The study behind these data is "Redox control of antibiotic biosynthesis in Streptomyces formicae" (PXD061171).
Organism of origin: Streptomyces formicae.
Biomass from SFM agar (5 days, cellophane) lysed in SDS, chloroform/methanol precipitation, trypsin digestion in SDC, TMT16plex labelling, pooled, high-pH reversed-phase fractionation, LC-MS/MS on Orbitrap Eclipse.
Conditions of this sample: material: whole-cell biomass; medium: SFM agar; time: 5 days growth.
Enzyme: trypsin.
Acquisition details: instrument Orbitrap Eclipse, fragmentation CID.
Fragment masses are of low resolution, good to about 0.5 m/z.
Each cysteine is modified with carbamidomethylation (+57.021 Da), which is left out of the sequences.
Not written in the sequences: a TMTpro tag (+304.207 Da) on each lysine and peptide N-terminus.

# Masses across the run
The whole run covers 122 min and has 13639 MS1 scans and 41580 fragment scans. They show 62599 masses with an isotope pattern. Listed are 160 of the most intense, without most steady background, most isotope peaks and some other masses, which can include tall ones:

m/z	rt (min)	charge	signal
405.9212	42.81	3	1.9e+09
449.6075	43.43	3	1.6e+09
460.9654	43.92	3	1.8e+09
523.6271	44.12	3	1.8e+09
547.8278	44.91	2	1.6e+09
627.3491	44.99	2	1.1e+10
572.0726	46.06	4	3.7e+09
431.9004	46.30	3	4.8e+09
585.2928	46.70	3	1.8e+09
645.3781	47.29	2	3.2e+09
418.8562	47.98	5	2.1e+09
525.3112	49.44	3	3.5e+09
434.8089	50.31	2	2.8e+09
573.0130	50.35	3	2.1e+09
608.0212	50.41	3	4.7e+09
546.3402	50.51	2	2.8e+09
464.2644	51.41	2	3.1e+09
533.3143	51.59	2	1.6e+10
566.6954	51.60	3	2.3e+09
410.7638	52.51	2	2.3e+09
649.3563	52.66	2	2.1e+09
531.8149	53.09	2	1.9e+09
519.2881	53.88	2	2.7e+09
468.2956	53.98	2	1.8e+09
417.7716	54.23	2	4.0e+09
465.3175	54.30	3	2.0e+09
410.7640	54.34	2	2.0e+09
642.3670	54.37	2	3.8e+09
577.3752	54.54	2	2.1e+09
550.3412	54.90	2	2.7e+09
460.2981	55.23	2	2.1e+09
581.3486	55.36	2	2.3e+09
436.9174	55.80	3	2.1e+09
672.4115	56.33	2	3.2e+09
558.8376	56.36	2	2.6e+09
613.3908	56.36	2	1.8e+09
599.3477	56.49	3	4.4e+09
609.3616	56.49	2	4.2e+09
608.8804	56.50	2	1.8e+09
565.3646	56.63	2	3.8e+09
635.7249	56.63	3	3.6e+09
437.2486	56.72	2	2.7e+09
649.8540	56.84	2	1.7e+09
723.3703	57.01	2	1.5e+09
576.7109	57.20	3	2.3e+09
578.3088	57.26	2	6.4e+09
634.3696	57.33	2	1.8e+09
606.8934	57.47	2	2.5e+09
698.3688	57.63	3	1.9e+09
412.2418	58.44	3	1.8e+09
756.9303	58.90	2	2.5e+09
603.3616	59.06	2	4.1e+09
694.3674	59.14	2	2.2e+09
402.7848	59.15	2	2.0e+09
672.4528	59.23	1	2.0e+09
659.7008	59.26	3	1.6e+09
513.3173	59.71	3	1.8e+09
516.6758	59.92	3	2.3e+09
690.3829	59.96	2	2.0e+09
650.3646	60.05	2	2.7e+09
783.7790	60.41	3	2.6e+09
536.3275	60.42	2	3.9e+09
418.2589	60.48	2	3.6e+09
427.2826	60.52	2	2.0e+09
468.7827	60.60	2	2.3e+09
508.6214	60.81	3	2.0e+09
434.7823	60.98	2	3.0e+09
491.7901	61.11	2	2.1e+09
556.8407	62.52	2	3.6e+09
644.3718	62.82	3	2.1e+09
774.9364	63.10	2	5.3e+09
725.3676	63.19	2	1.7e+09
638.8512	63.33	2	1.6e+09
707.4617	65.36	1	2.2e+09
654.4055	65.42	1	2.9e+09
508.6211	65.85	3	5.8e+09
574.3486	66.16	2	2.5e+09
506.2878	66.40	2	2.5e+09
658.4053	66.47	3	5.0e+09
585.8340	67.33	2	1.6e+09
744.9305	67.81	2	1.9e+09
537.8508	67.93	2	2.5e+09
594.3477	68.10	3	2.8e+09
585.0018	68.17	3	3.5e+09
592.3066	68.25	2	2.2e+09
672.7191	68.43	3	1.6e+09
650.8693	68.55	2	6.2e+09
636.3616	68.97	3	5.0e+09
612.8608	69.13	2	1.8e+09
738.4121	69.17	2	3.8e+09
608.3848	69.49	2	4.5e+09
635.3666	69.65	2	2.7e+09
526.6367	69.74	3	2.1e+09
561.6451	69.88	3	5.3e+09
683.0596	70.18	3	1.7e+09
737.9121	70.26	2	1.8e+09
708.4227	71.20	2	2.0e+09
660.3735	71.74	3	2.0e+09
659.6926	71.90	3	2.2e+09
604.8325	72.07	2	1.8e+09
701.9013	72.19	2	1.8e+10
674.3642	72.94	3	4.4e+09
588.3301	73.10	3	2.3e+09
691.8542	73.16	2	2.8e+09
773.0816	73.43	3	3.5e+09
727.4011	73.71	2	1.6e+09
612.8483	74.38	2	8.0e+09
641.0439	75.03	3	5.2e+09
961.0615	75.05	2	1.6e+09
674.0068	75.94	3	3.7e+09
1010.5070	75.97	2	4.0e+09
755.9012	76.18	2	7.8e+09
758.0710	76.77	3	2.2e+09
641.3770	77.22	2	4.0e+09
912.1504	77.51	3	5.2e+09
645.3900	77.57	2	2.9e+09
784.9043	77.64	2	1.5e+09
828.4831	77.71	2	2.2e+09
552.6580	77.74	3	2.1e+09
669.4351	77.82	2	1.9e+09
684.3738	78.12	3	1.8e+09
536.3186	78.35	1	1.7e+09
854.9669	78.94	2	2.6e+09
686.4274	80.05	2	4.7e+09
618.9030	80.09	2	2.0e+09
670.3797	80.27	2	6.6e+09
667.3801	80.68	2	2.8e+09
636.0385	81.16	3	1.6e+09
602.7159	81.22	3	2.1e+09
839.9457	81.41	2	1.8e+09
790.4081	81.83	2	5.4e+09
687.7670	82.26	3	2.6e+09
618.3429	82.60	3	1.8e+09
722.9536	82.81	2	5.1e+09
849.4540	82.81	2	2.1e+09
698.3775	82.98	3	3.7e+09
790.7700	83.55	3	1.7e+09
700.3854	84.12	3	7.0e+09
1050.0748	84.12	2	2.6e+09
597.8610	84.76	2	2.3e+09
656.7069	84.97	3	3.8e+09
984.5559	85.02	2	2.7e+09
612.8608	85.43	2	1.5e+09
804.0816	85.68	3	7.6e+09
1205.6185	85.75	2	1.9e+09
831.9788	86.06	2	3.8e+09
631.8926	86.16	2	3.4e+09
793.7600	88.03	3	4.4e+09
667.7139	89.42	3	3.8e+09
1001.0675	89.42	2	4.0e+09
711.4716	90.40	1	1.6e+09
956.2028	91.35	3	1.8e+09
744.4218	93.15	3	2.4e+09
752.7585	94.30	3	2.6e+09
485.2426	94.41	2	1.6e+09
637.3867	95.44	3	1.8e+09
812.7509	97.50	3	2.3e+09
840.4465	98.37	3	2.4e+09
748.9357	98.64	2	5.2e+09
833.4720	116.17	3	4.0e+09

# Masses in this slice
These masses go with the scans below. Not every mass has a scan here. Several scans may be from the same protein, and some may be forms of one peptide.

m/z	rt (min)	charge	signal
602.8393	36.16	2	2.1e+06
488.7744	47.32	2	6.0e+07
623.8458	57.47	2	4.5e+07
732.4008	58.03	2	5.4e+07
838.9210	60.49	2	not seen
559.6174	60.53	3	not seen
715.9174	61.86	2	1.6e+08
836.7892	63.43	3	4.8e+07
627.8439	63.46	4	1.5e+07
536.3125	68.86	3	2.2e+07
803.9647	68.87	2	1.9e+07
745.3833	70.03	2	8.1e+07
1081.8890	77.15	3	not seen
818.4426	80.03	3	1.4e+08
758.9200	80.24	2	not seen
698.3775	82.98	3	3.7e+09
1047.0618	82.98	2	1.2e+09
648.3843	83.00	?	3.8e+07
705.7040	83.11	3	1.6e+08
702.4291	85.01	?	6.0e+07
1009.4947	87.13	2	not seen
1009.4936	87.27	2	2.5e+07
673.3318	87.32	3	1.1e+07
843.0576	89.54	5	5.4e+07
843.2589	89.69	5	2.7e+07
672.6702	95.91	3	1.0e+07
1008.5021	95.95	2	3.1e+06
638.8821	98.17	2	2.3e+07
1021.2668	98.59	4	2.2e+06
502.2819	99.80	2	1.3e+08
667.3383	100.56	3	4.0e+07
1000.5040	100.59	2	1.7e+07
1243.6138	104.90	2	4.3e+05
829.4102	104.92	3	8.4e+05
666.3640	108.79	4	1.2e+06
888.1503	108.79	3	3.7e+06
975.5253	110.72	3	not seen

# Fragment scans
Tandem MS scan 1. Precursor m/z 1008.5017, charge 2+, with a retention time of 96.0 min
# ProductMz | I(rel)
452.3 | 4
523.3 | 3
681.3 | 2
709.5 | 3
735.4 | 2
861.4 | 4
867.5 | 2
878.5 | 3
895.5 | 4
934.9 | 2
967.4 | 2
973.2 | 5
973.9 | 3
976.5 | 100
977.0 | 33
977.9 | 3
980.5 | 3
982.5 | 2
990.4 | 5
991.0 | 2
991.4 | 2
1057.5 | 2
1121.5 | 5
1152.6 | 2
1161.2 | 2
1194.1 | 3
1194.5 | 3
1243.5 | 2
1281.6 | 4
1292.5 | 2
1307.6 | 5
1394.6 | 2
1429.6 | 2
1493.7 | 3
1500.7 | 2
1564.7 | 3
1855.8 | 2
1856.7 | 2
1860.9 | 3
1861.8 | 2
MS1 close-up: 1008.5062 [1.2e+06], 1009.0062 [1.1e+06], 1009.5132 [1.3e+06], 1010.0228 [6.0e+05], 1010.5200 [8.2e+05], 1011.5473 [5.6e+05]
Shortlist:
* FAWWGAEELGM(+15.99)VGSR (prob. 0.99)
Protein: Aminopeptidase Y (Arg, Lys, Leu preference) (KY5_6276c, A0A291QII5)
Explained peaks: {"b1": 452.3, "b2": 523.3, "b3": 709.5, "y7": 735.4, "a4": 867.5, "b4-NH3": 878.5, "b4": 895.5, "y9-NH3": 976.5, "y11": 1121.5, "b7": 1152.6, "b8": 1281.6, "y12": 1307.6, "b9": 1394.6, "y13": 1493.7, "y14": 1564.7}

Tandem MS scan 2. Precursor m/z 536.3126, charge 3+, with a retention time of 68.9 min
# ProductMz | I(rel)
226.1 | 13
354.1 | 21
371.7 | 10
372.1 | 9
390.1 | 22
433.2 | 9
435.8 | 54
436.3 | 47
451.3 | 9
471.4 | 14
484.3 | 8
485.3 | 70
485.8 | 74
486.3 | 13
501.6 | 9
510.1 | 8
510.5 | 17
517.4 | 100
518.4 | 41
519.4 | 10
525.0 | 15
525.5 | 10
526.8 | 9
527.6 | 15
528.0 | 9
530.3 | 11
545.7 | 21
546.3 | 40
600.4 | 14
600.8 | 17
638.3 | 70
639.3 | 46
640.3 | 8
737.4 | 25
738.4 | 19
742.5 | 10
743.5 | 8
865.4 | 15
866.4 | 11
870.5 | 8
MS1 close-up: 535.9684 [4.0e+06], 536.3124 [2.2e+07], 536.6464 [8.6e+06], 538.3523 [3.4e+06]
Shortlist:
* LVPQQVTFSQR (prob. 0.99)
Protein: Alkaline phosphatase (KY5_2288c, A0A291Q712)
Explained peaks: {"y3": 390.1, "y7(2+)": 433.2, "b5(2+)": 435.8, "b6(2+)": 485.8, "b2": 517.4, "b2+i": 518.4, "b7-H2O(2+)": 526.8, "parent-H2O(3+)": 530.3, "y9(2+)": 546.3, "b8-H2O(2+)": 600.4, "y5": 638.3, "y6": 737.4, "b4": 742.5, "y7": 865.4, "b5": 870.5}

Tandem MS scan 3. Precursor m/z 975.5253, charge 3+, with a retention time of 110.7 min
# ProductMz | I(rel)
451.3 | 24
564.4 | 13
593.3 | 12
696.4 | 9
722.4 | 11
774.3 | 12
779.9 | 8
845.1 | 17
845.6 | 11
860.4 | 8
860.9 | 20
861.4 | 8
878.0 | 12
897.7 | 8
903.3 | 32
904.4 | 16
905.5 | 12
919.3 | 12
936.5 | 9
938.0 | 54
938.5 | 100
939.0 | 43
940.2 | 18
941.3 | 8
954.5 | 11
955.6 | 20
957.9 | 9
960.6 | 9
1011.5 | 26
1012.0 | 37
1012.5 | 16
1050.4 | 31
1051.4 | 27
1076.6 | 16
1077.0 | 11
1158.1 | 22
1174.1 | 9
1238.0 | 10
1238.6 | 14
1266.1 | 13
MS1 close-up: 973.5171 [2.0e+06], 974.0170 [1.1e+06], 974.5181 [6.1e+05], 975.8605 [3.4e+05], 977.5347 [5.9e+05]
Shortlist: unassigned

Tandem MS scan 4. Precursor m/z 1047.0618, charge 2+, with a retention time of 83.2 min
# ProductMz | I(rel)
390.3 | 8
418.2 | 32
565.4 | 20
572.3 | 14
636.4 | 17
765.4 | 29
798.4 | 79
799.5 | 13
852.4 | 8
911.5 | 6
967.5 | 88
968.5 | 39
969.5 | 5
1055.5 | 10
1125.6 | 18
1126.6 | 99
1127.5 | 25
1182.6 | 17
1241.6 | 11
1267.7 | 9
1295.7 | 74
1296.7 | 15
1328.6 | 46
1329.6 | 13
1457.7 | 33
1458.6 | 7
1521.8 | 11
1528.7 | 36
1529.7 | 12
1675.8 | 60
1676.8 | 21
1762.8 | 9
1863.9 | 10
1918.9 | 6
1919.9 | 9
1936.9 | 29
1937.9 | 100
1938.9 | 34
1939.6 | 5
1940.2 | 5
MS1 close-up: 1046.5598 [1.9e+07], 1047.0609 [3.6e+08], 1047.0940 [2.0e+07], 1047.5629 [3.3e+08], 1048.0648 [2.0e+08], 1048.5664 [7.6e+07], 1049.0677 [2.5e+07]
Shortlist:
* LFAESDASGLPEQIGVR (prob. 0.99)
Protein: Polyketide cyclase (KY5_6658, A0A291QJJ2)
Explained peaks: {"a1": 390.3, "b1": 418.2, "b2": 565.4, "y5": 572.3, "b3": 636.4, "b4": 765.4, "y7": 798.4, "y7+i": 799.5, "b5": 852.4, "y8": 911.5, "b6": 967.5, "y9": 968.5, "y9+i": 969.5, "y10": 1055.5, "b8": 1125.6, "y11": 1126.6, "y11+i": 1127.5, "b9": 1182.6, "y12": 1241.6, "a10": 1267.7, "b10": 1295.7, "b10+i": 1296.7, "y13": 1328.6, "y13+i": 1329.6, "y14": 1457.7, "y14+i": 1458.6, "b12": 1521.8, "y15": 1528.7, "y15+i": 1529.7, "y16": 1675.8, "y16+i": 1676.8, "b14": 1762.8, "b16": 1918.9}

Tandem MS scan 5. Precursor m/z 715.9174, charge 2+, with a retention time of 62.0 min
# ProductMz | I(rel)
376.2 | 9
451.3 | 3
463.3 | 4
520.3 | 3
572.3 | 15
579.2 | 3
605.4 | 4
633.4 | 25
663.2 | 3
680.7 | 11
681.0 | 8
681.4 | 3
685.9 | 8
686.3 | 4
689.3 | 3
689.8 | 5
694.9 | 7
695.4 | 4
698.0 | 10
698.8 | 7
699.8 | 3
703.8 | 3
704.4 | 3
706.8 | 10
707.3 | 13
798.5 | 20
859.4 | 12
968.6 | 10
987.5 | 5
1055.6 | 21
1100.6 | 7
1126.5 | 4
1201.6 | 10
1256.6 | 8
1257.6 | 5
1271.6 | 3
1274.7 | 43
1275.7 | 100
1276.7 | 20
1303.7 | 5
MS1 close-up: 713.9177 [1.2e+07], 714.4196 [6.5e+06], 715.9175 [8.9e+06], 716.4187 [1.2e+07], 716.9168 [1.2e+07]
Relative to scan 4, this peptide measures about 662.29 Da lighter. Shared peaks include scan 4's y5, y7, y9 and y10. Shifted by that mass: that scan's b8 to 463.3 (b2 here), b9 to 520.3 (b3 here), b10 to 633.4 (b4 here), b12 to 859.4 (b6 here), b14 to 1100.6 (b8 here).
Shortlist:
* ASGLPEQIGVR (prob. 0.99)
Protein: Polyketide cyclase (KY5_6658, A0A291QJJ2)
Explained peaks: {"b1": 376.2, "b2": 463.3, "b3": 520.3, "y5": 572.3, "a4": 605.4, "b4": 633.4, "parent-H2O(2+)": 706.8, "y7": 798.5, "b6": 859.4, "y9": 968.6, "b7": 987.5, "y10": 1055.6, "b8": 1100.6, "b10": 1256.6, "b10+i": 1257.6}

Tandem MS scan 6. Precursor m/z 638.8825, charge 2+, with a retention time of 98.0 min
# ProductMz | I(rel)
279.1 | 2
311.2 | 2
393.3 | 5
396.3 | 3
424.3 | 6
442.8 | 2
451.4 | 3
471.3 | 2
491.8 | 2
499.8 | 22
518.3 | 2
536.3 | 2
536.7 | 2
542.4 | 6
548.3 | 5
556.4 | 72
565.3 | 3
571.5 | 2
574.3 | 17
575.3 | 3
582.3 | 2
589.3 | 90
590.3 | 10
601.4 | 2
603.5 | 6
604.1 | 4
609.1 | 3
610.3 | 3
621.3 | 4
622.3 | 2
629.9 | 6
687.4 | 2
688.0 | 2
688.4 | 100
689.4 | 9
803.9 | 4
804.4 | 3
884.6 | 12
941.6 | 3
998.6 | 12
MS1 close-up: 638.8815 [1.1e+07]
Shortlist:
* NVGIPVGGLF (prob. 0.99)
Protein: Aminopeptidase Y (Arg, Lys, Leu preference) (KY5_6276c, A0A291QII5)
Explained peaks: {"y2": 279.1, "y4": 393.3, "b2": 518.3, "y6": 589.3, "y6+i": 590.3, "parent-H2O(2+)": 629.9, "b4": 688.4, "b4+i": 689.4, "b6": 884.6, "b7": 941.6, "b8": 998.6}

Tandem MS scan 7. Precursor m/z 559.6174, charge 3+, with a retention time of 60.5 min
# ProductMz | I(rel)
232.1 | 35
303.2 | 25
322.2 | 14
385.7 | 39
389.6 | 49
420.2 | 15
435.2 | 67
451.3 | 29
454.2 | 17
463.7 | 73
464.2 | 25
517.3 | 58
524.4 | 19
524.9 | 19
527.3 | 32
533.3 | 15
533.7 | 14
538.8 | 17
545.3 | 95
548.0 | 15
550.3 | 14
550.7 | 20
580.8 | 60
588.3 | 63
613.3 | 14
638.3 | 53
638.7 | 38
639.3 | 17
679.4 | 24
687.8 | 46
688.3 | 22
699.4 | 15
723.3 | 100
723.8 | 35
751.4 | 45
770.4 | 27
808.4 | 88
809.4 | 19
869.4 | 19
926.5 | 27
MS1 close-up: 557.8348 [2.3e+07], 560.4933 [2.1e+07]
Shortlist:
* AAYCVGYADVAGR (prob. 0.99)
Protein: Maltokinase (KY5_5577c, A0A291QGM6)
Explained peaks: {"y2": 232.1, "y3": 303.2, "y9(2+)": 454.2, "b6(2+)": 463.7, "y5": 517.3, "b7(2+)": 545.3, "b8(2+)": 580.8, "y6": 588.3, "b9(2+)": 638.3, "b10(2+)": 687.8, "b11(2+)": 723.3, "y7": 751.4, "b4": 770.4, "y8": 808.4, "y8+i": 809.4, "b5": 869.4, "b6": 926.5}

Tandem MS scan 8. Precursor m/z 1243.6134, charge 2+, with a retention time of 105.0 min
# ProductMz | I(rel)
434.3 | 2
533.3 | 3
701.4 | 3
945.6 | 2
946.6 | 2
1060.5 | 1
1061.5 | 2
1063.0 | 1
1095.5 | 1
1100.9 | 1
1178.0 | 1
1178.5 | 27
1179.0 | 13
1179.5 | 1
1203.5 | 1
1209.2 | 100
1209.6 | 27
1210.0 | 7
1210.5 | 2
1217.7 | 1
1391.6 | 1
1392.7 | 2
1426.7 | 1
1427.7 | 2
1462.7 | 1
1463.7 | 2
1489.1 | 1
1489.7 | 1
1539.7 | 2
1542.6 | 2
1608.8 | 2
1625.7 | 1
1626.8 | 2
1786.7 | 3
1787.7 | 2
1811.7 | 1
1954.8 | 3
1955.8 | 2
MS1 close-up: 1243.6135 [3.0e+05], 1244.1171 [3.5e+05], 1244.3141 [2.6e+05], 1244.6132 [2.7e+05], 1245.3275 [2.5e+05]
Shortlist:
* EVPAPFDPAYAYDAGSWNVL (prob. 0.90)
Protein: Putative lipoprotein oligopeptide binding protein (KY5_1458c, A0A291Q4Q0)
Explained peaks: {"b1": 434.3, "b2": 533.3, "b4": 701.4, "b6": 945.6, "b6+i": 946.6, "b11": 1462.7}

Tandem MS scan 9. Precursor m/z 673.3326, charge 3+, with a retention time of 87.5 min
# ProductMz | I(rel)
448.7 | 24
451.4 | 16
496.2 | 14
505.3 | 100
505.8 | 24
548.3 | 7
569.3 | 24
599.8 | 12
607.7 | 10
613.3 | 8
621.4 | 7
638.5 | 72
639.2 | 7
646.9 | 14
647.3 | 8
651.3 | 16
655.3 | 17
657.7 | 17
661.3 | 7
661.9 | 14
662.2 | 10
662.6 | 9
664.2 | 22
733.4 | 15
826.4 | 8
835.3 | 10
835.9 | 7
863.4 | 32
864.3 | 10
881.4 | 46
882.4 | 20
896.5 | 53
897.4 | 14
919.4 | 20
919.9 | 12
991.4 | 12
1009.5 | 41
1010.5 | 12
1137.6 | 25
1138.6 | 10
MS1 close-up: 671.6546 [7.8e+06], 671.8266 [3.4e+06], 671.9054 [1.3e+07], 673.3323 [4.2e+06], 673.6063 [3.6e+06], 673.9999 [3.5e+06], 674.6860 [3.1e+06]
Shortlist:
* ALDEYIQPYQGSWGS (prob. 0.90)
Protein: Polyketide cyclase (KY5_6658, A0A291QJJ2)
Explained peaks: {"b6(2+) or y9(2+)": 505.3, "b7(2+)": 569.3, "y6": 621.4, "b4": 733.4, "b12-H2O(2+)": 826.4, "b12(2+)": 835.3, "y8": 881.4, "y8+i": 882.4, "b5": 896.5, "b5+i": 897.4, "b13-H2O(2+)": 919.4, "y9-H2O or b6-H2O": 991.4, "y9": 1009.5, "y9+i": 1010.5, "b7": 1137.6, "b7+i": 1138.6}

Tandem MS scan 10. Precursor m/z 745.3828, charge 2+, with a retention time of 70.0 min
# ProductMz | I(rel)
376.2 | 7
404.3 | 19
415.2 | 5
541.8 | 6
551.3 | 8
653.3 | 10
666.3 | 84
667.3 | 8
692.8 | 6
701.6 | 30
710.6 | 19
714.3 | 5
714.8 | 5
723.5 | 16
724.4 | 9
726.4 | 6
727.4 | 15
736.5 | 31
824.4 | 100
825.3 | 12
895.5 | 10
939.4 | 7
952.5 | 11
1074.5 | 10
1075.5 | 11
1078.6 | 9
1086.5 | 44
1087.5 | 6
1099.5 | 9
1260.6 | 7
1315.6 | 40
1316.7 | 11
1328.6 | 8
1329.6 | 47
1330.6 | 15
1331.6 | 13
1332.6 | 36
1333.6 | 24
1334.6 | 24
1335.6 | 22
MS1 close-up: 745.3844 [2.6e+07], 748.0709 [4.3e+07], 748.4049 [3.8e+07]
Shortlist:
* VFDGTGAFTDR (prob. 0.99)
Protein: SGNH hydrolase-type esterase domain-containing protein (KY5_6885c, A0A291QKB9)
Explained peaks: {"a1": 376.2, "b1": 404.3, "b2": 551.3, "y6 or b3": 666.3, "b4": 723.5, "b4+i": 724.4, "parent-H2O(2+)": 736.5, "y8": 824.4, "y8+i": 825.3, "y9": 939.4, "b7": 952.5, "y10": 1086.5, "y10+i": 1087.5, "b8": 1099.5, "b10": 1315.6, "b10+i": 1316.7}

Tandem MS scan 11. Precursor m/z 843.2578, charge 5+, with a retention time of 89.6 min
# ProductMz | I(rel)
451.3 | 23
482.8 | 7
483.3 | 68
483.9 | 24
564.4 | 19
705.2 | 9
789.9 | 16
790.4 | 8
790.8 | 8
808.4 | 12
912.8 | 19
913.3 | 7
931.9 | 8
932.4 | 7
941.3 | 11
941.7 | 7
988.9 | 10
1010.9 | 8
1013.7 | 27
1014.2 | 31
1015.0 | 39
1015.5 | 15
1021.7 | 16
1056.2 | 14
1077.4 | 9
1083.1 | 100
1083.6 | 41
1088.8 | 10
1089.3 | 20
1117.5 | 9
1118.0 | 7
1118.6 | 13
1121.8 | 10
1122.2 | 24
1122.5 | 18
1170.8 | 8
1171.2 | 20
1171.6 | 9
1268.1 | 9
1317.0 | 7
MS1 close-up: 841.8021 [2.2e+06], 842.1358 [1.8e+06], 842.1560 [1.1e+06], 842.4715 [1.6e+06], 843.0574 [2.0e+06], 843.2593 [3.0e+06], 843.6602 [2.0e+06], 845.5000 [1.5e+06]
Shortlist:
* LKDPSGSDGLVSNVEEIETEGDREVVFHLK via the M+1 peak (prob. 0.98)
Protein: Putative lipoprotein oligopeptide binding protein (KY5_1458c, A0A291Q4Q0)
Explained peaks: {"y1": 451.3, "b3(2+)": 483.3, "y2": 564.4, "b8(2+)": 705.2, "b10(2+)": 789.9, "y13(2+)": 931.9, "y25(3+)": 1021.7, "b24(3+)": 1056.2, "y27(3+)": 1083.1, "y16(2+)": 1117.5, "b16(2+)": 1118.6, "b26(3+)": 1122.2, "b27(3+)": 1171.2, "y19(2+)": 1268.1, "y20(2+)": 1317.0}

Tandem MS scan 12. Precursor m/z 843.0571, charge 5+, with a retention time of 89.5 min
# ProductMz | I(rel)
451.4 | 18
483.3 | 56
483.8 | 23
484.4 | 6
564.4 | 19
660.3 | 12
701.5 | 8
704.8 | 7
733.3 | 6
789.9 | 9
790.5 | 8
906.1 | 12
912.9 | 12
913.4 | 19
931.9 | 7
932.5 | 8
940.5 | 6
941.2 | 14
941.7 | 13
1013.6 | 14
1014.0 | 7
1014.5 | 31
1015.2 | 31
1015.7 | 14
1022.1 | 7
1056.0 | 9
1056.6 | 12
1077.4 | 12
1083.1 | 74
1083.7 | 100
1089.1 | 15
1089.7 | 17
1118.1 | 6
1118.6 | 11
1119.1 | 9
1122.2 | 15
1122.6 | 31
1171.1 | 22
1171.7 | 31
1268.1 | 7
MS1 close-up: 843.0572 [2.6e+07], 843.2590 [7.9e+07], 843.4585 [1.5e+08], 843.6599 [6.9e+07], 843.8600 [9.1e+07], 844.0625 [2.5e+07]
Shortlist:
* LKDPSGSDGLVSNVEEIETEGDREVVFHLK (prob. 0.99)
Protein: Putative lipoprotein oligopeptide binding protein (KY5_1458c, A0A291Q4Q0)
Explained peaks: {"y1": 451.4, "b3(2+)": 483.3, "y2": 564.4, "y3": 701.5, "b8(2+)": 704.8, "b9(2+)": 733.3, "b10(2+)": 789.9, "y13(2+)": 931.9, "b13(2+)": 940.5, "b24(3+)": 1056.0, "y27(3+)": 1083.1, "b25(3+)": 1089.1, "y16(2+)": 1118.1, "b16(2+)": 1118.6, "b26(3+)": 1122.2, "b27(3+)": 1171.1, "y19(2+)": 1268.1}

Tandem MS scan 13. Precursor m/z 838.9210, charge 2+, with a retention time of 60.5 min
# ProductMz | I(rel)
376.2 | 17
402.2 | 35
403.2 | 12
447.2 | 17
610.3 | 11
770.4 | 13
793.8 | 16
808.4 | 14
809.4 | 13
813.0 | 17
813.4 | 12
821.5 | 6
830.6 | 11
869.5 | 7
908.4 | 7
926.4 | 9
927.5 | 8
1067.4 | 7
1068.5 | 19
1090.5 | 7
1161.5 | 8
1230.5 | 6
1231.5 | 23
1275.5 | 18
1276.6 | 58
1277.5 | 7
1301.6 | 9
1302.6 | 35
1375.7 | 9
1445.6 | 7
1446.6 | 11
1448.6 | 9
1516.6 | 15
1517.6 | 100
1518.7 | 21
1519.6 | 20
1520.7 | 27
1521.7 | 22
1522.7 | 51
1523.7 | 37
The same neutral mass as scan 7, in a different charge state and at about the same time. Shared peaks include that scan's b4, b5, b6 and y8.
Shortlist:
* AAYCVGYADVAGR (prob. 0.99)
Protein: Maltokinase (KY5_5577c, A0A291QGM6)
Explained peaks: {"b1": 376.2, "y4": 402.2, "y4+i": 403.2, "b2": 447.2, "b3": 610.3, "b4": 770.4, "y8": 808.4, "b5": 869.5, "b6-H2O": 908.4, "b6": 926.4, "y10": 1067.4, "y11": 1230.5, "b9": 1275.5, "y12": 1301.6, "b11": 1445.6}

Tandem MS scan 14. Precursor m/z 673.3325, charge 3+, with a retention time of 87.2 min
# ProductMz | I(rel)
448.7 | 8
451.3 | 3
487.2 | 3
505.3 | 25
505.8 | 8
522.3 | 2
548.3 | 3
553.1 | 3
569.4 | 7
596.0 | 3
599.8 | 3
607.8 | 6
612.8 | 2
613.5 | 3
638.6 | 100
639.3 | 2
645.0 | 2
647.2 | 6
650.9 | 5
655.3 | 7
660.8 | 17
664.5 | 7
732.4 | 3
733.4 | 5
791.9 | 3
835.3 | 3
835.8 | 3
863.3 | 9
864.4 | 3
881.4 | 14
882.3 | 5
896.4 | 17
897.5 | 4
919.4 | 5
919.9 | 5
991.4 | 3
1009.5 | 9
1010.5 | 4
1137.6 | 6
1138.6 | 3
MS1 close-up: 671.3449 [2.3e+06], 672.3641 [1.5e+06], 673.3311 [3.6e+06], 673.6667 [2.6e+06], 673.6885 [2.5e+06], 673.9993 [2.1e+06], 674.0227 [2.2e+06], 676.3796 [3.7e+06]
Same precursor as scan 9 and at about the same time. The peaks in common include scan 9's b4, b5, b7, b7(2+) and y8.
Shortlist:
* ALDEYIQPYQGSWGS (prob. 0.90)
Protein: Polyketide cyclase (KY5_6658, A0A291QJJ2)
Explained peaks: {"b6(2+) or y9(2+)": 505.3, "b7(2+)": 569.4, "b14(3+)": 638.6, "b4": 733.4, "b11(2+)": 791.9, "y8-H2O": 863.3, "y8": 881.4, "y8+i": 882.3, "b5": 896.4, "b5+i": 897.5, "y9 or b6": 1009.5, "b7": 1137.6, "b7+i": 1138.6}

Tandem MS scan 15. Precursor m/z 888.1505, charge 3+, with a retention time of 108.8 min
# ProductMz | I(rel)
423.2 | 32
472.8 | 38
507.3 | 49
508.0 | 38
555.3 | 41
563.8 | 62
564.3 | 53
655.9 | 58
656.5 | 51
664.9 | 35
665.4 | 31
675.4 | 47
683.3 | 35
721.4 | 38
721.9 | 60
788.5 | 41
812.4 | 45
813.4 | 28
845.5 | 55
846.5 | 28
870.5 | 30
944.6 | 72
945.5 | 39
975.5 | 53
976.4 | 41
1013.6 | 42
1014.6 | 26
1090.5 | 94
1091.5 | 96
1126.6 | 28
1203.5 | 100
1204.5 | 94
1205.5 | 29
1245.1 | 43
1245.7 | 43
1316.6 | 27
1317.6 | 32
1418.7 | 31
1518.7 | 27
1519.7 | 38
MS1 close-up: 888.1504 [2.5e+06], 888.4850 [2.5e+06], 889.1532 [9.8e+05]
Shortlist:
* LADALGVSITTLLDYEQGSHVR (prob. 0.99)
Protein: Putative transcriptional regulatory protein (KY5_1015c, A0A291Q3D6)
Explained peaks: {"y5": 555.3, "b11-H2O(2+)": 664.9, "b4": 675.4, "y6": 683.3, "b12-H2O(2+)": 721.4, "b5": 788.5, "y7": 812.4, "y7+i": 813.4, "b6": 845.5, "b6+i": 846.5, "b7": 944.6, "b7+i": 945.5, "y8": 975.5, "y8+i": 976.4, "b8-H2O": 1013.6, "b8-H2O+i": 1014.6, "y9": 1090.5, "b19(2+) or b9-H2O": 1126.6, "y10": 1203.5, "y10+i": 1204.5, "b21(2+)": 1245.1, "b10": 1245.7, "y11": 1316.6, "y13": 1518.7}

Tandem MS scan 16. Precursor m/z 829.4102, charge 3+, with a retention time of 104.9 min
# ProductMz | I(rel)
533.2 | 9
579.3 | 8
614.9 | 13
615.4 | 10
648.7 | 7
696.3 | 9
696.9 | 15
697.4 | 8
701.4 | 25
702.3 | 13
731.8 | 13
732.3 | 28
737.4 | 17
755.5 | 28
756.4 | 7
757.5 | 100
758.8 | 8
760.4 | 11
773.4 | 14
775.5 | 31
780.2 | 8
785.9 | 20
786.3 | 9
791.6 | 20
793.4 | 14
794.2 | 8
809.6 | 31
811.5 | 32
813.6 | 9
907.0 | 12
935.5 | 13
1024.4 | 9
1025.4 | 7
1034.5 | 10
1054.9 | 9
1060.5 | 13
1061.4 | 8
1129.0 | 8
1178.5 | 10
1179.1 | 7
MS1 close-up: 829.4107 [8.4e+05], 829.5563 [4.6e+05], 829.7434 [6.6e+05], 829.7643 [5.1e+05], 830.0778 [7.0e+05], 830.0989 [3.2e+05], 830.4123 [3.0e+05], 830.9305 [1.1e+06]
Shortlist:
* EVPAPFDPAYAYDAGSWNVL (prob. 0.60)
Protein: Putative lipoprotein oligopeptide binding protein (KY5_1458c, A0A291Q4Q0), if the peptide is right
Explained peaks: {"b2": 533.2, "b8(2+)": 579.3, "b10(2+)": 696.3, "b4": 701.4, "b4+i": 702.3, "b11(2+)": 732.3, "b12(2+)": 813.6, "y9": 1024.4, "y9+i": 1025.4, "b7": 1060.5, "b7+i": 1061.4, "b19(2+)": 1178.5}

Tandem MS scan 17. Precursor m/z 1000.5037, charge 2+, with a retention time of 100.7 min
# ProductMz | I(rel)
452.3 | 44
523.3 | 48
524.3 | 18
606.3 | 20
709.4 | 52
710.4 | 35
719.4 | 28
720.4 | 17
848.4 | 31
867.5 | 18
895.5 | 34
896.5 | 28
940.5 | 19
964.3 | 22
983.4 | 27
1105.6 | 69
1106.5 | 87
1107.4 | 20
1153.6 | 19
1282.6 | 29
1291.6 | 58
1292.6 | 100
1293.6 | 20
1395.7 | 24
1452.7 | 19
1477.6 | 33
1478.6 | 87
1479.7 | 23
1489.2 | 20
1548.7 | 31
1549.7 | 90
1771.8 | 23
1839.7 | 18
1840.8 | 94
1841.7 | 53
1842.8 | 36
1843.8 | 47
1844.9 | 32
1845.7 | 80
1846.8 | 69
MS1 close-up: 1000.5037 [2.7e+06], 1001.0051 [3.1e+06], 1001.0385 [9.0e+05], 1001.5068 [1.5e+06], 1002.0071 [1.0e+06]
Compared with scan 1, the neutral mass is about 16.00 Da lighter. Recurring here: that scan's b1, b2, b3 and b4. Shifted by that mass: scan 1's y7 to 719.4, y11 to 1105.6, y12 to 1291.6, y13 to 1477.6, y14 to 1548.7.
Shortlist:
* FAWWGAEELGMVGSR (prob. 0.99)
Protein: Aminopeptidase Y (Arg, Lys, Leu preference) (KY5_6276c, A0A291QII5)
Explained peaks: {"b1": 452.3, "b2": 523.3, "b2+i": 524.3, "y6": 606.3, "b3": 709.4, "y7": 719.4, "y8": 848.4, "a4": 867.5, "b4": 895.5, "y11": 1105.6, "y12": 1291.6, "y13": 1477.6, "y14": 1548.7}

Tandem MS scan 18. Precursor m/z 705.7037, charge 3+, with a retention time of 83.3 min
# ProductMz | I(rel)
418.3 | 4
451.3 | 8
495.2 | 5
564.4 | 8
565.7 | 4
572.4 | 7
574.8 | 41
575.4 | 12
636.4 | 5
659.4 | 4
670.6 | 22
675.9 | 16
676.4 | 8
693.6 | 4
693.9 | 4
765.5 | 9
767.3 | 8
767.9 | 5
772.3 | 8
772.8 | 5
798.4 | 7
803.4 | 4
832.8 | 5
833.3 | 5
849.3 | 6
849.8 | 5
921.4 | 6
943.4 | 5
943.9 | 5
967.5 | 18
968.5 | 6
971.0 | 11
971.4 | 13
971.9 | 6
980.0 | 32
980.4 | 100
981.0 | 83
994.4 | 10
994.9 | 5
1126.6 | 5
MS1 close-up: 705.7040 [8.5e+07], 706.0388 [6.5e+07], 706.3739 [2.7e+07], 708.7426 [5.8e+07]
Shortlist:
* LFAESDASGLPEQIGVR + a sodium ion in place of a proton (+21.982 Da) (site open) (prob. 0.40)
Protein: Polyketide cyclase (KY5_6658, A0A291QJJ2), if the peptide is right
Explained peaks: {"b1": 418.3, "y5": 572.4, "b3": 636.4, "b10(2+)": 659.4, "y13(2+)": 675.9, "b4": 765.5, "y15-H2O(2+) or y15-NH3(2+)": 767.3, "b12(2+)": 772.3, "y7": 798.4, "y16(2+)": 849.3, "b15(2+)": 921.4, "b16(2+)": 971.0, "y11": 1126.6}

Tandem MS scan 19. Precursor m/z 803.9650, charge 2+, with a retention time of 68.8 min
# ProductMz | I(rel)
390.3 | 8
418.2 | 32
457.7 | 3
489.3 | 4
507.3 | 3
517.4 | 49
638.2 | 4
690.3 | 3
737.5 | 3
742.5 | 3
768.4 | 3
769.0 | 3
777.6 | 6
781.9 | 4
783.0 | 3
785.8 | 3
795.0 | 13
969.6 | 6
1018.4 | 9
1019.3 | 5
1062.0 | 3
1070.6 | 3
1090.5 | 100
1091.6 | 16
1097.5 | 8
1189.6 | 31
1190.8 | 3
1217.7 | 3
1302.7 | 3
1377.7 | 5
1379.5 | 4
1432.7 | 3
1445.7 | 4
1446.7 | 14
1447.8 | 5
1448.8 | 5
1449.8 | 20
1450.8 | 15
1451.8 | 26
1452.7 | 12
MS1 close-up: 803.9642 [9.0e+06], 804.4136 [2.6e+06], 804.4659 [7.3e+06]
Same neutral mass as scan 2, at another charge and at about the same time. Recurring here: that scan's b2, b4, y5 and y6.
Shortlist:
* LVPQQVTFSQR (prob. 0.99)
Protein: Alkaline phosphatase (KY5_2288c, A0A291Q712)
Explained peaks: {"a1 or y3": 390.3, "b1": 418.2, "a2": 489.3, "b2": 517.4, "y5": 638.2, "y6": 737.5, "b4": 742.5, "parent-H2O(2+)": 795.0, "b6": 969.6, "b7": 1070.6, "y9": 1090.5, "y9+i": 1091.6, "y10": 1189.6, "y10+i": 1190.8, "b8": 1217.7, "b10": 1432.7}

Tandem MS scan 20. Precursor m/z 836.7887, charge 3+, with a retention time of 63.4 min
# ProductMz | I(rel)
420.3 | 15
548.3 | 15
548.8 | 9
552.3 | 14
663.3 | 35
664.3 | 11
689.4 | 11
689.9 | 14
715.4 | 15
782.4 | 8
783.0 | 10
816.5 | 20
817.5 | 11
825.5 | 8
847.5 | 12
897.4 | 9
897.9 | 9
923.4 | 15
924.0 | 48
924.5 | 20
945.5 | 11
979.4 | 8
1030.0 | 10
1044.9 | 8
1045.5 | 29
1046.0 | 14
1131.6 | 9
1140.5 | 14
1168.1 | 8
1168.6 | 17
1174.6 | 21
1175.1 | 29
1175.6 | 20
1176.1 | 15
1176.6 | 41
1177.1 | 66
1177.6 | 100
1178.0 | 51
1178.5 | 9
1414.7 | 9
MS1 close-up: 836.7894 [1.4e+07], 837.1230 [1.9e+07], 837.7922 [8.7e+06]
Shortlist:
* DGADKPANWETYTK (prob. 0.99)
Protein: Alkaline phosphatase (KY5_2288c, A0A291Q712)
Explained peaks: {"b1": 420.3, "b3": 548.3, "y2": 552.3, "b4": 663.3, "b4+i": 664.3, "b8(2+)": 689.9, "y3": 715.4, "b9(2+)": 782.4, "y4": 816.5, "y4+i": 817.5, "b11(2+)": 897.9, "y10(2+)": 924.0, "y5": 945.5, "b12(2+)": 979.4, "b13(2+)": 1030.0, "y13(2+)": 1045.5, "y6": 1131.6, "b6-H2O": 1174.6}

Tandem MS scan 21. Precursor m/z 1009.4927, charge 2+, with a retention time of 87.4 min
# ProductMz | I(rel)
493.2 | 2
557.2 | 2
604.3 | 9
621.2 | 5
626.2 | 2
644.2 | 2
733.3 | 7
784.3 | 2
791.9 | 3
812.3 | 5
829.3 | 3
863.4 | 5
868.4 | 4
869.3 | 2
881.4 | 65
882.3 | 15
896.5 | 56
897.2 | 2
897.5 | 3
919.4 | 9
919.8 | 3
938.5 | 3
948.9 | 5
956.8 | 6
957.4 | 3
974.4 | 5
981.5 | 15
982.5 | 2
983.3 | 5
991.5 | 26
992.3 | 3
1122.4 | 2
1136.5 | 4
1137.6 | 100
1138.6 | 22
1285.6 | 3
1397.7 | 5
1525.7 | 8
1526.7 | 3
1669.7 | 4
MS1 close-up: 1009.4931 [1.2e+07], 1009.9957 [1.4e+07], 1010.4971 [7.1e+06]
The same neutral mass as scan 14, in a different charge state and at about the same time. Shared peaks include that scan's b4, b5, b7 and y8.
Shortlist:
* ALDEYIQPYQGSWGS (prob. 0.99)
Protein: Polyketide cyclase (KY5_6658, A0A291QJJ2)
Explained peaks: {"y5": 493.2, "b3": 604.3, "y6": 621.2, "b4": 733.3, "y7": 784.3, "y8-H2O": 863.4, "a5": 868.4, "y8": 881.4, "y8+i": 882.3, "b5": 896.5, "a6": 981.5, "b6-H2O or y9-H2O": 991.5, "y10": 1122.4, "b7": 1137.6, "b7+i": 1138.6, "y11": 1285.6, "b9": 1397.7, "b10": 1525.7, "b10+i": 1526.7, "b12": 1669.7}

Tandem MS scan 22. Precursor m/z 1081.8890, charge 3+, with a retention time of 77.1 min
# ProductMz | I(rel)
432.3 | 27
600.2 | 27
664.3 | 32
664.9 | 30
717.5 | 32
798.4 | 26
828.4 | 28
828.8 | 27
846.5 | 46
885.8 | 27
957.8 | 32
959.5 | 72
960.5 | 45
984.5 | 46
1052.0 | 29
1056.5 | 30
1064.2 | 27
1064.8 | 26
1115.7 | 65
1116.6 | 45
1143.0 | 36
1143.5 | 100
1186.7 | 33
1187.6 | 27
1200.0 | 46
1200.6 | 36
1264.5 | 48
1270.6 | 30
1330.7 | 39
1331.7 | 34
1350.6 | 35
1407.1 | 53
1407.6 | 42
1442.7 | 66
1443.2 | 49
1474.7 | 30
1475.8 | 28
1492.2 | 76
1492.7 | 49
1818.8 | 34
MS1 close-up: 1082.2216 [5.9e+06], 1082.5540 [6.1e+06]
Shortlist:
* GAHLDSVSAGAGVNDNGSGSAGVLETALAVSR (prob. 0.99)
Protein: Aminopeptidase Y (Arg, Lys, Leu preference) (KY5_6276c, A0A291QII5)
Explained peaks: {"y4": 432.3, "b10(2+)": 600.2, "b12(2+)": 664.3, "y7": 717.5, "b5": 798.4, "b15(2+)": 828.8, "y8": 846.5, "b16(2+)": 885.8, "b18(2+)": 957.8, "y9": 959.5, "y9+i": 960.5, "b7": 984.5, "b21(2+)": 1064.8, "y11": 1115.7, "y11+i": 1116.6, "b23(2+)": 1143.5, "y12": 1186.7, "y12+i": 1187.6, "b24(2+)": 1200.0, "b25(2+)": 1264.5, "b11": 1270.6, "y14": 1330.7, "y14+i": 1331.7, "b27(2+)": 1350.6, "b28(2+)": 1407.1, "b29(2+)": 1442.7, "y16": 1474.7, "y16+i": 1475.8, "b30(2+)": 1492.2}

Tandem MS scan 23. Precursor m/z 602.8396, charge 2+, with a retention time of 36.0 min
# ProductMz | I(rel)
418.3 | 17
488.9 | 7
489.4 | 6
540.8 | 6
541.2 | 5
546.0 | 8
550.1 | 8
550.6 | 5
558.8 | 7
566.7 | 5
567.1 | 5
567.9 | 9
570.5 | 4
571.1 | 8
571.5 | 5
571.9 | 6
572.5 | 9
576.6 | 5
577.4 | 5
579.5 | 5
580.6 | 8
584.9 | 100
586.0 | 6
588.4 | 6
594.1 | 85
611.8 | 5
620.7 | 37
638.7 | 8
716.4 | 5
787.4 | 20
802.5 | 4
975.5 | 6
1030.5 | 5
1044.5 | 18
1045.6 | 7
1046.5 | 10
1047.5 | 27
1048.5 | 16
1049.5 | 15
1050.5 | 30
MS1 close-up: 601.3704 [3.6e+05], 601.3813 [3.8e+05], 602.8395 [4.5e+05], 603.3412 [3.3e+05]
Shortlist:
* IAQANGGNR (prob. 0.99)
Protein: Aminopeptidase Y (Arg, Lys, Leu preference) (KY5_6276c, A0A291QII5)
Explained peaks: {"b1": 418.3, "b2": 489.4, "y6": 588.4, "parent-H2O(2+)": 594.1, "y7": 716.4, "y8": 787.4, "b5": 802.5, "b8": 1030.5}

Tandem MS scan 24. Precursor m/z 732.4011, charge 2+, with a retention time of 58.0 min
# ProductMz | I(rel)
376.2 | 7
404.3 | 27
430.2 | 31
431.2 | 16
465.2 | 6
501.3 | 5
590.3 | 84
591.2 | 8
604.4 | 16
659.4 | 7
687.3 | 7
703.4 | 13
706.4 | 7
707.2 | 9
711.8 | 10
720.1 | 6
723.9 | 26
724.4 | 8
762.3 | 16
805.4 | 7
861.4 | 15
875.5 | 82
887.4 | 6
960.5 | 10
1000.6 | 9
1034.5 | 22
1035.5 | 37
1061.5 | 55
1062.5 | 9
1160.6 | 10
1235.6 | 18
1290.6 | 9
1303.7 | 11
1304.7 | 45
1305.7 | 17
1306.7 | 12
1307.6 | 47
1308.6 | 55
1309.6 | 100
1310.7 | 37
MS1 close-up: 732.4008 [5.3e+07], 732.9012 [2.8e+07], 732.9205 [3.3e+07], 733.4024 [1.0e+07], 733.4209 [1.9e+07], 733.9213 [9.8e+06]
Shortlist:
* CIQVGGDIAAR (prob. 0.90)
Protein: Uncharacterized protein (KY5_5915, A0A291QHL0)
Explained peaks: {"y4": 430.2, "b1": 465.2, "y7": 659.4, "b3": 706.4, "b4": 805.4, "b7": 1034.5}

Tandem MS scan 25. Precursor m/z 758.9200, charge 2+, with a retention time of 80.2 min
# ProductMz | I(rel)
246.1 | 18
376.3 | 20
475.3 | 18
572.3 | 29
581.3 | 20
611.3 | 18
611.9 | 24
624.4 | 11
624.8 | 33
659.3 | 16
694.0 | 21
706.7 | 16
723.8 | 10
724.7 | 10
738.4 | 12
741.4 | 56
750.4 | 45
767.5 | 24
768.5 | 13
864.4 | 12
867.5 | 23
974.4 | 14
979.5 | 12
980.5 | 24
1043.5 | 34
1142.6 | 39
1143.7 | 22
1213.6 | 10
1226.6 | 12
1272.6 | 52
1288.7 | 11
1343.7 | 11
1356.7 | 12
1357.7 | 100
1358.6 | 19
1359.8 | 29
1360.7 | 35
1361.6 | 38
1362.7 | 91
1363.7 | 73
Shortlist:
* AVYEVLYEAR (prob. 0.90)
Protein: Maltokinase (KY5_5577c, A0A291QGM6)
Explained peaks: {"y2": 246.1, "b1": 376.3, "b2": 475.3, "y6": 750.4, "b4": 767.5, "b4+i": 768.5, "b6": 979.5, "b7": 1142.6, "b7+i": 1143.7}

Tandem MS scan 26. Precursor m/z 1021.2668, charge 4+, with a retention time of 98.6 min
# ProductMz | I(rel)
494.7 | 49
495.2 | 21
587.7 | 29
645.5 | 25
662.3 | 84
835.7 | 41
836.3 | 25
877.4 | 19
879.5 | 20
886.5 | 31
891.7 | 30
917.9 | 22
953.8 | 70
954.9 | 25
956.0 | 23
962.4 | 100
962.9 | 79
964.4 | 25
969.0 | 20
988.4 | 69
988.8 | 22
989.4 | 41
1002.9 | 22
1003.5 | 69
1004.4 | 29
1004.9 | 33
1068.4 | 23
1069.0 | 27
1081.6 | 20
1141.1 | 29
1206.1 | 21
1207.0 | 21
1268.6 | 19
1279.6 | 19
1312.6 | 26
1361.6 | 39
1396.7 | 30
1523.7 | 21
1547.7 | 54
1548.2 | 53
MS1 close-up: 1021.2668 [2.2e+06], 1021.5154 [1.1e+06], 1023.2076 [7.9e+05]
Shortlist:
* LDAAGFTTSVQQFTSSGATGYNLVADWPGGDPNK via the M+1 peak (prob. 0.90)
Protein: Aminopeptidase Y (Arg, Lys, Leu preference) (KY5_6276c, A0A291QII5)
Explained peaks: {"y7(2+)": 494.7, "y8(2+)": 587.7, "y9(2+)": 645.5, "y3": 662.3, "b6": 879.5, "b14(2+)": 886.5, "y6": 891.7, "y7": 988.4, "y18(2+)": 1069.0, "b8": 1081.6, "y21(2+)": 1206.1, "y22(2+)": 1279.6, "b24(2+)": 1361.6, "b25(2+)": 1396.7, "b12": 1523.7, "b27(2+)": 1547.7}

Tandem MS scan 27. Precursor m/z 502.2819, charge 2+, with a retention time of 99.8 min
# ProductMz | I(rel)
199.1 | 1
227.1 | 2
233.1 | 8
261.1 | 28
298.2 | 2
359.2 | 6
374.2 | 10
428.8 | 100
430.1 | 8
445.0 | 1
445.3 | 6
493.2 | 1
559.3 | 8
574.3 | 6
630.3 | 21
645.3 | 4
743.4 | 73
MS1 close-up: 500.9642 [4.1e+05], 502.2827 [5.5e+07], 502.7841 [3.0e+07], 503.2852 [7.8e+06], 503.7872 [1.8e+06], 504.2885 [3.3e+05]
Shortlist: no confident match

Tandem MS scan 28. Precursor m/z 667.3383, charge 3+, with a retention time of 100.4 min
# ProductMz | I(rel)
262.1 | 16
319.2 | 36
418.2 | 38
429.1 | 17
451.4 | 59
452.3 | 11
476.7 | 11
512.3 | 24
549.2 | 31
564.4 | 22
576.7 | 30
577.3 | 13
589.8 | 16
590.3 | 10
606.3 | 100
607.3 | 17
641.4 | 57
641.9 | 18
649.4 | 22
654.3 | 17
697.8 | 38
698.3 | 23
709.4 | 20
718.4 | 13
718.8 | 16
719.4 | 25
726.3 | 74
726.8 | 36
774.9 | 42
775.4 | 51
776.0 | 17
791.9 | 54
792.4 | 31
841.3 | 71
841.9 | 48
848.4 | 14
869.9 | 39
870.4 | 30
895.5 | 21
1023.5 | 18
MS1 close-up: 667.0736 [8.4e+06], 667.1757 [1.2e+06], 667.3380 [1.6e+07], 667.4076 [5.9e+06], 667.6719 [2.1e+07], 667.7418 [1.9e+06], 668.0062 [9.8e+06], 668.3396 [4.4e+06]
Same neutral mass as scan 17, at another charge and at about the same time. Recurring here: scan 17's b3, b4, y6, y7 and y8.
Shortlist:
* FAWWGAEELGMVGSR (prob. 0.99)
Protein: Aminopeptidase Y (Arg, Lys, Leu preference) (KY5_6276c, A0A291QII5)
Explained peaks: {"y2": 262.1, "y3": 319.2, "y4": 418.2, "b5(2+)": 476.7, "b6(2+)": 512.3, "y5": 549.2, "b7(2+)": 576.7, "y6": 606.3, "y6+i": 607.3, "b8(2+)": 641.4, "b9(2+)": 697.8, "b3": 709.4, "y7": 719.4, "b10(2+)": 726.3, "y14(2+)": 774.9, "b11(2+)": 791.9, "b12(2+)": 841.3, "y8": 848.4, "b13(2+)": 869.9, "b4": 895.5, "b6": 1023.5}

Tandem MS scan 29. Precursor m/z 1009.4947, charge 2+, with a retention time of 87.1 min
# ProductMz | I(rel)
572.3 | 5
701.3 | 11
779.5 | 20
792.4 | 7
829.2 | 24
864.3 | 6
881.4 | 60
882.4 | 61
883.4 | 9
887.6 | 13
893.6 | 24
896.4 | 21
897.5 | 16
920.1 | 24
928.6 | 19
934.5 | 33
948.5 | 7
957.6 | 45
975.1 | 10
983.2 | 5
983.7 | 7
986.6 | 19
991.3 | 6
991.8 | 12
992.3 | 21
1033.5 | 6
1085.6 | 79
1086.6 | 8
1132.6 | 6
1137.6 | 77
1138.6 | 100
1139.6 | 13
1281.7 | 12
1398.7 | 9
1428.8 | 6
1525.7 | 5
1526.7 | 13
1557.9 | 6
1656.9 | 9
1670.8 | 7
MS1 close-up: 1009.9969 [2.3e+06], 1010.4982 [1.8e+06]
The same neutral mass as scan 14, at another charge and at about the same time. The peaks in common include scan 14's b5, b7 and y8.
Shortlist:
* ALDEYIQPYQGSWGS (prob. 0.60)
Protein: Polyketide cyclase (KY5_6658, A0A291QJJ2), if the peptide is right
Explained peaks: {"y8-NH3": 864.3, "y8": 881.4, "b5": 896.4, "y9-NH3": 992.3, "b7": 1137.6, "b10": 1525.7}

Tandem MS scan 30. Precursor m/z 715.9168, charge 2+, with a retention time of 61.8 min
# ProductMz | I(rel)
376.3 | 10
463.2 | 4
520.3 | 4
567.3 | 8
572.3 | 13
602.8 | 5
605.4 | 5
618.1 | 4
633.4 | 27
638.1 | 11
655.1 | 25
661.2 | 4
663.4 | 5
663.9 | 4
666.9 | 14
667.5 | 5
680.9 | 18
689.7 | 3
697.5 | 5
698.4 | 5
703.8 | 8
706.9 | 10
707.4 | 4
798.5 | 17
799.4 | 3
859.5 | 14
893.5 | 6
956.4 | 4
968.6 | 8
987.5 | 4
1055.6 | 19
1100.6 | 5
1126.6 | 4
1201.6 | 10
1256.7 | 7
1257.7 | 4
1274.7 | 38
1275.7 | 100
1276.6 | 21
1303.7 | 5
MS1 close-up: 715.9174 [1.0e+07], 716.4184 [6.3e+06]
The same precursor as scan 5 and at about the same time. Shared peaks include that scan's b6, b7, b8, b10, y5, y7, y9 and y10.
Shortlist:
* ASGLPEQIGVR (prob. 0.99)
Protein: Polyketide cyclase (KY5_6658, A0A291QJJ2)
Explained peaks: {"b1": 376.3, "b2": 463.2, "b3": 520.3, "y5": 572.3, "a4": 605.4, "b4": 633.4, "parent-H2O(2+)": 706.9, "y7": 798.5, "y7+i": 799.4, "b6": 859.5, "y8-H2O": 893.5, "y9": 968.6, "b7": 987.5, "y10": 1055.6, "b8": 1100.6, "b10": 1256.7, "b10+i": 1257.7}

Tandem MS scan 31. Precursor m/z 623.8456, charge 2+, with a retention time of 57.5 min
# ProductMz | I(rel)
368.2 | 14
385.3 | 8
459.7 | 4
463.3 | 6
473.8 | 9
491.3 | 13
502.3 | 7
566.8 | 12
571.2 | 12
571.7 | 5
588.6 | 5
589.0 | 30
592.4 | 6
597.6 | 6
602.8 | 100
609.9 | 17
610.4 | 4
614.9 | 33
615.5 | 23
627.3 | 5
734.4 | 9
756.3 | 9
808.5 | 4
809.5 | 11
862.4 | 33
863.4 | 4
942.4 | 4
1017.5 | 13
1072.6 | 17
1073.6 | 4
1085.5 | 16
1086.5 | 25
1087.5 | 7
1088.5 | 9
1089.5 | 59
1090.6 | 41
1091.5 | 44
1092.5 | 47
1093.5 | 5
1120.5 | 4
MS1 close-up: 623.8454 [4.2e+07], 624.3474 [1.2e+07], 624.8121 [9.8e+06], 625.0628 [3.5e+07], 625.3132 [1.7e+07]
Shortlist:
* WENQPLR (prob. 0.98)
Protein: Alkaline phosphatase (KY5_2288c, A0A291Q712)
Explained peaks: {"y3-NH3": 368.2, "y3": 385.3, "a1": 463.3, "b1": 491.3, "a2": 592.4, "y5-NH3": 610.4, "parent-H2O(2+)": 614.9, "y5": 627.3, "b3": 734.4, "y6": 756.3, "b4": 862.4, "b4+i": 863.4, "b5-NH3": 942.4, "b6": 1072.6, "b6+i": 1073.6}

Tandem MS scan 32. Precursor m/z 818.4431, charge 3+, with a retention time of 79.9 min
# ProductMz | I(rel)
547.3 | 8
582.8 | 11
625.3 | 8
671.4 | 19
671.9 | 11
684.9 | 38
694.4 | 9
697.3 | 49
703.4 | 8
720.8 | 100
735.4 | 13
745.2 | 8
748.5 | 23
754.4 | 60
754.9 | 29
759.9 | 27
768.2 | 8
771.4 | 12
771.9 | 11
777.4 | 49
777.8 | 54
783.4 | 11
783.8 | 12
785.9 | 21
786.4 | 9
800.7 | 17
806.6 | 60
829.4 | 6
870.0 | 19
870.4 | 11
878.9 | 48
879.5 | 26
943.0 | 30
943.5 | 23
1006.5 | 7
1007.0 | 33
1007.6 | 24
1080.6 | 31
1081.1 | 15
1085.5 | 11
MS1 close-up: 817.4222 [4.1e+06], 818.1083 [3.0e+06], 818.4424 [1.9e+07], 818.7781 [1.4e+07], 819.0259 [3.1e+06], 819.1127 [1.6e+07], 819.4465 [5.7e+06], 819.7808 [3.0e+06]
Shortlist:
* GKLDAAGFTTSVQQFTSS (prob. 0.99)
Protein: Aminopeptidase Y (Arg, Lys, Leu preference) (KY5_6276c, A0A291QII5)
Explained peaks: {"b5(2+)": 547.3, "b6(2+)": 582.8, "b8(2+)": 684.9, "y6": 697.3, "b9(2+)": 735.4, "b10(2+)": 785.9, "b11(2+)": 829.4, "b12-H2O(2+)": 870.0, "b12(2+)": 878.9, "b13(2+)": 943.0, "b14(2+)": 1007.0, "b15(2+)": 1080.6, "y10": 1085.5}

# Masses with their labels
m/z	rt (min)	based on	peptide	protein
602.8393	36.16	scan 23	IAQANGGNR	Aminopeptidase Y (Arg, Lys, Leu preference) (A0A291QII5)
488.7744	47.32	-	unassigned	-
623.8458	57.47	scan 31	WENQPLR	Alkaline phosphatase (A0A291Q712)
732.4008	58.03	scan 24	CIQVGGDIAAR	Uncharacterized protein (A0A291QHL0)
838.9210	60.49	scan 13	AAYCVGYADVAGR	Maltokinase (A0A291QGM6)
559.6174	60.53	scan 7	AAYCVGYADVAGR	Maltokinase (A0A291QGM6)
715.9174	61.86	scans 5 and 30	ASGLPEQIGVR	Polyketide cyclase (A0A291QJJ2)
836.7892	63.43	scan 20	DGADKPANWETYTK	Alkaline phosphatase (A0A291Q712)
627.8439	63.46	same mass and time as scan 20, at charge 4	DGADKPANWETYTK	Alkaline phosphatase (A0A291Q712)
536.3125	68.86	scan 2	LVPQQVTFSQR	Alkaline phosphatase (A0A291Q712)
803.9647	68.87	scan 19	LVPQQVTFSQR	Alkaline phosphatase (A0A291Q712)
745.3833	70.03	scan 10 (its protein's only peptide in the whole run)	VFDGTGAFTDR	SGNH hydrolase-type esterase domain-containing protein (A0A291QKB9) (rests on one peptide)
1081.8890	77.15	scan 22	GAHLDSVSAGAGVNDNGSGSAGVLETALAVSR	Aminopeptidase Y (Arg, Lys, Leu preference) (A0A291QII5)
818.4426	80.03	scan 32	GKLDAAGFTTSVQQFTSS	Aminopeptidase Y (Arg, Lys, Leu preference) (A0A291QII5)
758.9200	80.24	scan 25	AVYEVLYEAR	Maltokinase (A0A291QGM6)
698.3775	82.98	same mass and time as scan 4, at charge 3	LFAESDASGLPEQIGVR	Polyketide cyclase (A0A291QJJ2)
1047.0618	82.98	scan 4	LFAESDASGLPEQIGVR	Polyketide cyclase (A0A291QJJ2)
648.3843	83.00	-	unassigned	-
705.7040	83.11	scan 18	LFAESDASGLPEQIGVR with a sodium ion in place of a proton (+21.982 Da) (unlocalised) (only a guess)	Polyketide cyclase (A0A291QJJ2), if the peptide is right
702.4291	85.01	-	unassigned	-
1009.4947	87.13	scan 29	ALDEYIQPYQGSWGS (uncertain)	Polyketide cyclase (A0A291QJJ2), if the peptide is right
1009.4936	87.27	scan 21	ALDEYIQPYQGSWGS	Polyketide cyclase (A0A291QJJ2)
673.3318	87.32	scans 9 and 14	ALDEYIQPYQGSWGS	Polyketide cyclase (A0A291QJJ2)
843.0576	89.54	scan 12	LKDPSGSDGLVSNVEEIETEGDREVVFHLK	Putative lipoprotein oligopeptide binding protein (A0A291Q4Q0)
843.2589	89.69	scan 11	LKDPSGSDGLVSNVEEIETEGDREVVFHLK via the M+1 peak	Putative lipoprotein oligopeptide binding protein (A0A291Q4Q0)
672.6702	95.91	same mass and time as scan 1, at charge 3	FAWWGAEELGM(+15.99)VGSR	Aminopeptidase Y (Arg, Lys, Leu preference) (A0A291QII5)
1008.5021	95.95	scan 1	FAWWGAEELGM(+15.99)VGSR	Aminopeptidase Y (Arg, Lys, Leu preference) (A0A291QII5)
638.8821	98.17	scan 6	NVGIPVGGLF	Aminopeptidase Y (Arg, Lys, Leu preference) (A0A291QII5)
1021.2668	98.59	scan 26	LDAAGFTTSVQQFTSSGATGYNLVADWPGGDPNK via the M+1 peak	Aminopeptidase Y (Arg, Lys, Leu preference) (A0A291QII5)
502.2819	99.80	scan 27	unassigned	-
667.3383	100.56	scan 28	FAWWGAEELGMVGSR	Aminopeptidase Y (Arg, Lys, Leu preference) (A0A291QII5)
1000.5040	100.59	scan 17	FAWWGAEELGMVGSR	Aminopeptidase Y (Arg, Lys, Leu preference) (A0A291QII5)
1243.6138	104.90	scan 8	EVPAPFDPAYAYDAGSWNVL	Putative lipoprotein oligopeptide binding protein (A0A291Q4Q0)
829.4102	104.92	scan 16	EVPAPFDPAYAYDAGSWNVL (uncertain)	Putative lipoprotein oligopeptide binding protein (A0A291Q4Q0), if the peptide is right
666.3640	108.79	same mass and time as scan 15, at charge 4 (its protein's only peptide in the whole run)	LADALGVSITTLLDYEQGSHVR	Putative transcriptional regulatory protein (A0A291Q3D6) (rests on one peptide)
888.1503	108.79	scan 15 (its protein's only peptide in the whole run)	LADALGVSITTLLDYEQGSHVR	Putative transcriptional regulatory protein (A0A291Q3D6) (rests on one peptide)
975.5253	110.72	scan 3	unassigned	-

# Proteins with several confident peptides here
- Scans 1, 6, 17, 22, 23, 26, 28 and 32: 6 peptides of Aminopeptidase Y (Arg, Lys, Leu preference) (KY5_6276c, A0A291QII5). These scans cover residues 63-71, 87-122, 127-158, 169-183 and 254-263 of its 442 residues.
- Scans 2, 19, 20 and 31: 3 peptides of Alkaline phosphatase (KY5_2288c, A0A291Q712). These scans cover residues 300-306, 384-394 and 472-485 of its 544 residues.
- Scans 4, 5, 9, 14, 21 and 30: 3 peptides of Polyketide cyclase (KY5_6658, A0A291QJJ2). These scans cover residues 21-37 and 77-91 of its 113 residues. Scans 18 and 29 may belong here too.
- Scans 7, 13 and 25: 2 peptides of Maltokinase (KY5_5577c, A0A291QGM6). These scans cover residues 416-428 and 445-454 of its 480 residues.
- Scans 8, 11 and 12: 2 peptides of Putative lipoprotein oligopeptide binding protein (KY5_1458c, A0A291Q4Q0). These scans cover residues 47-66 and 134-163 of its 535 residues. Scan 16 may belong here too.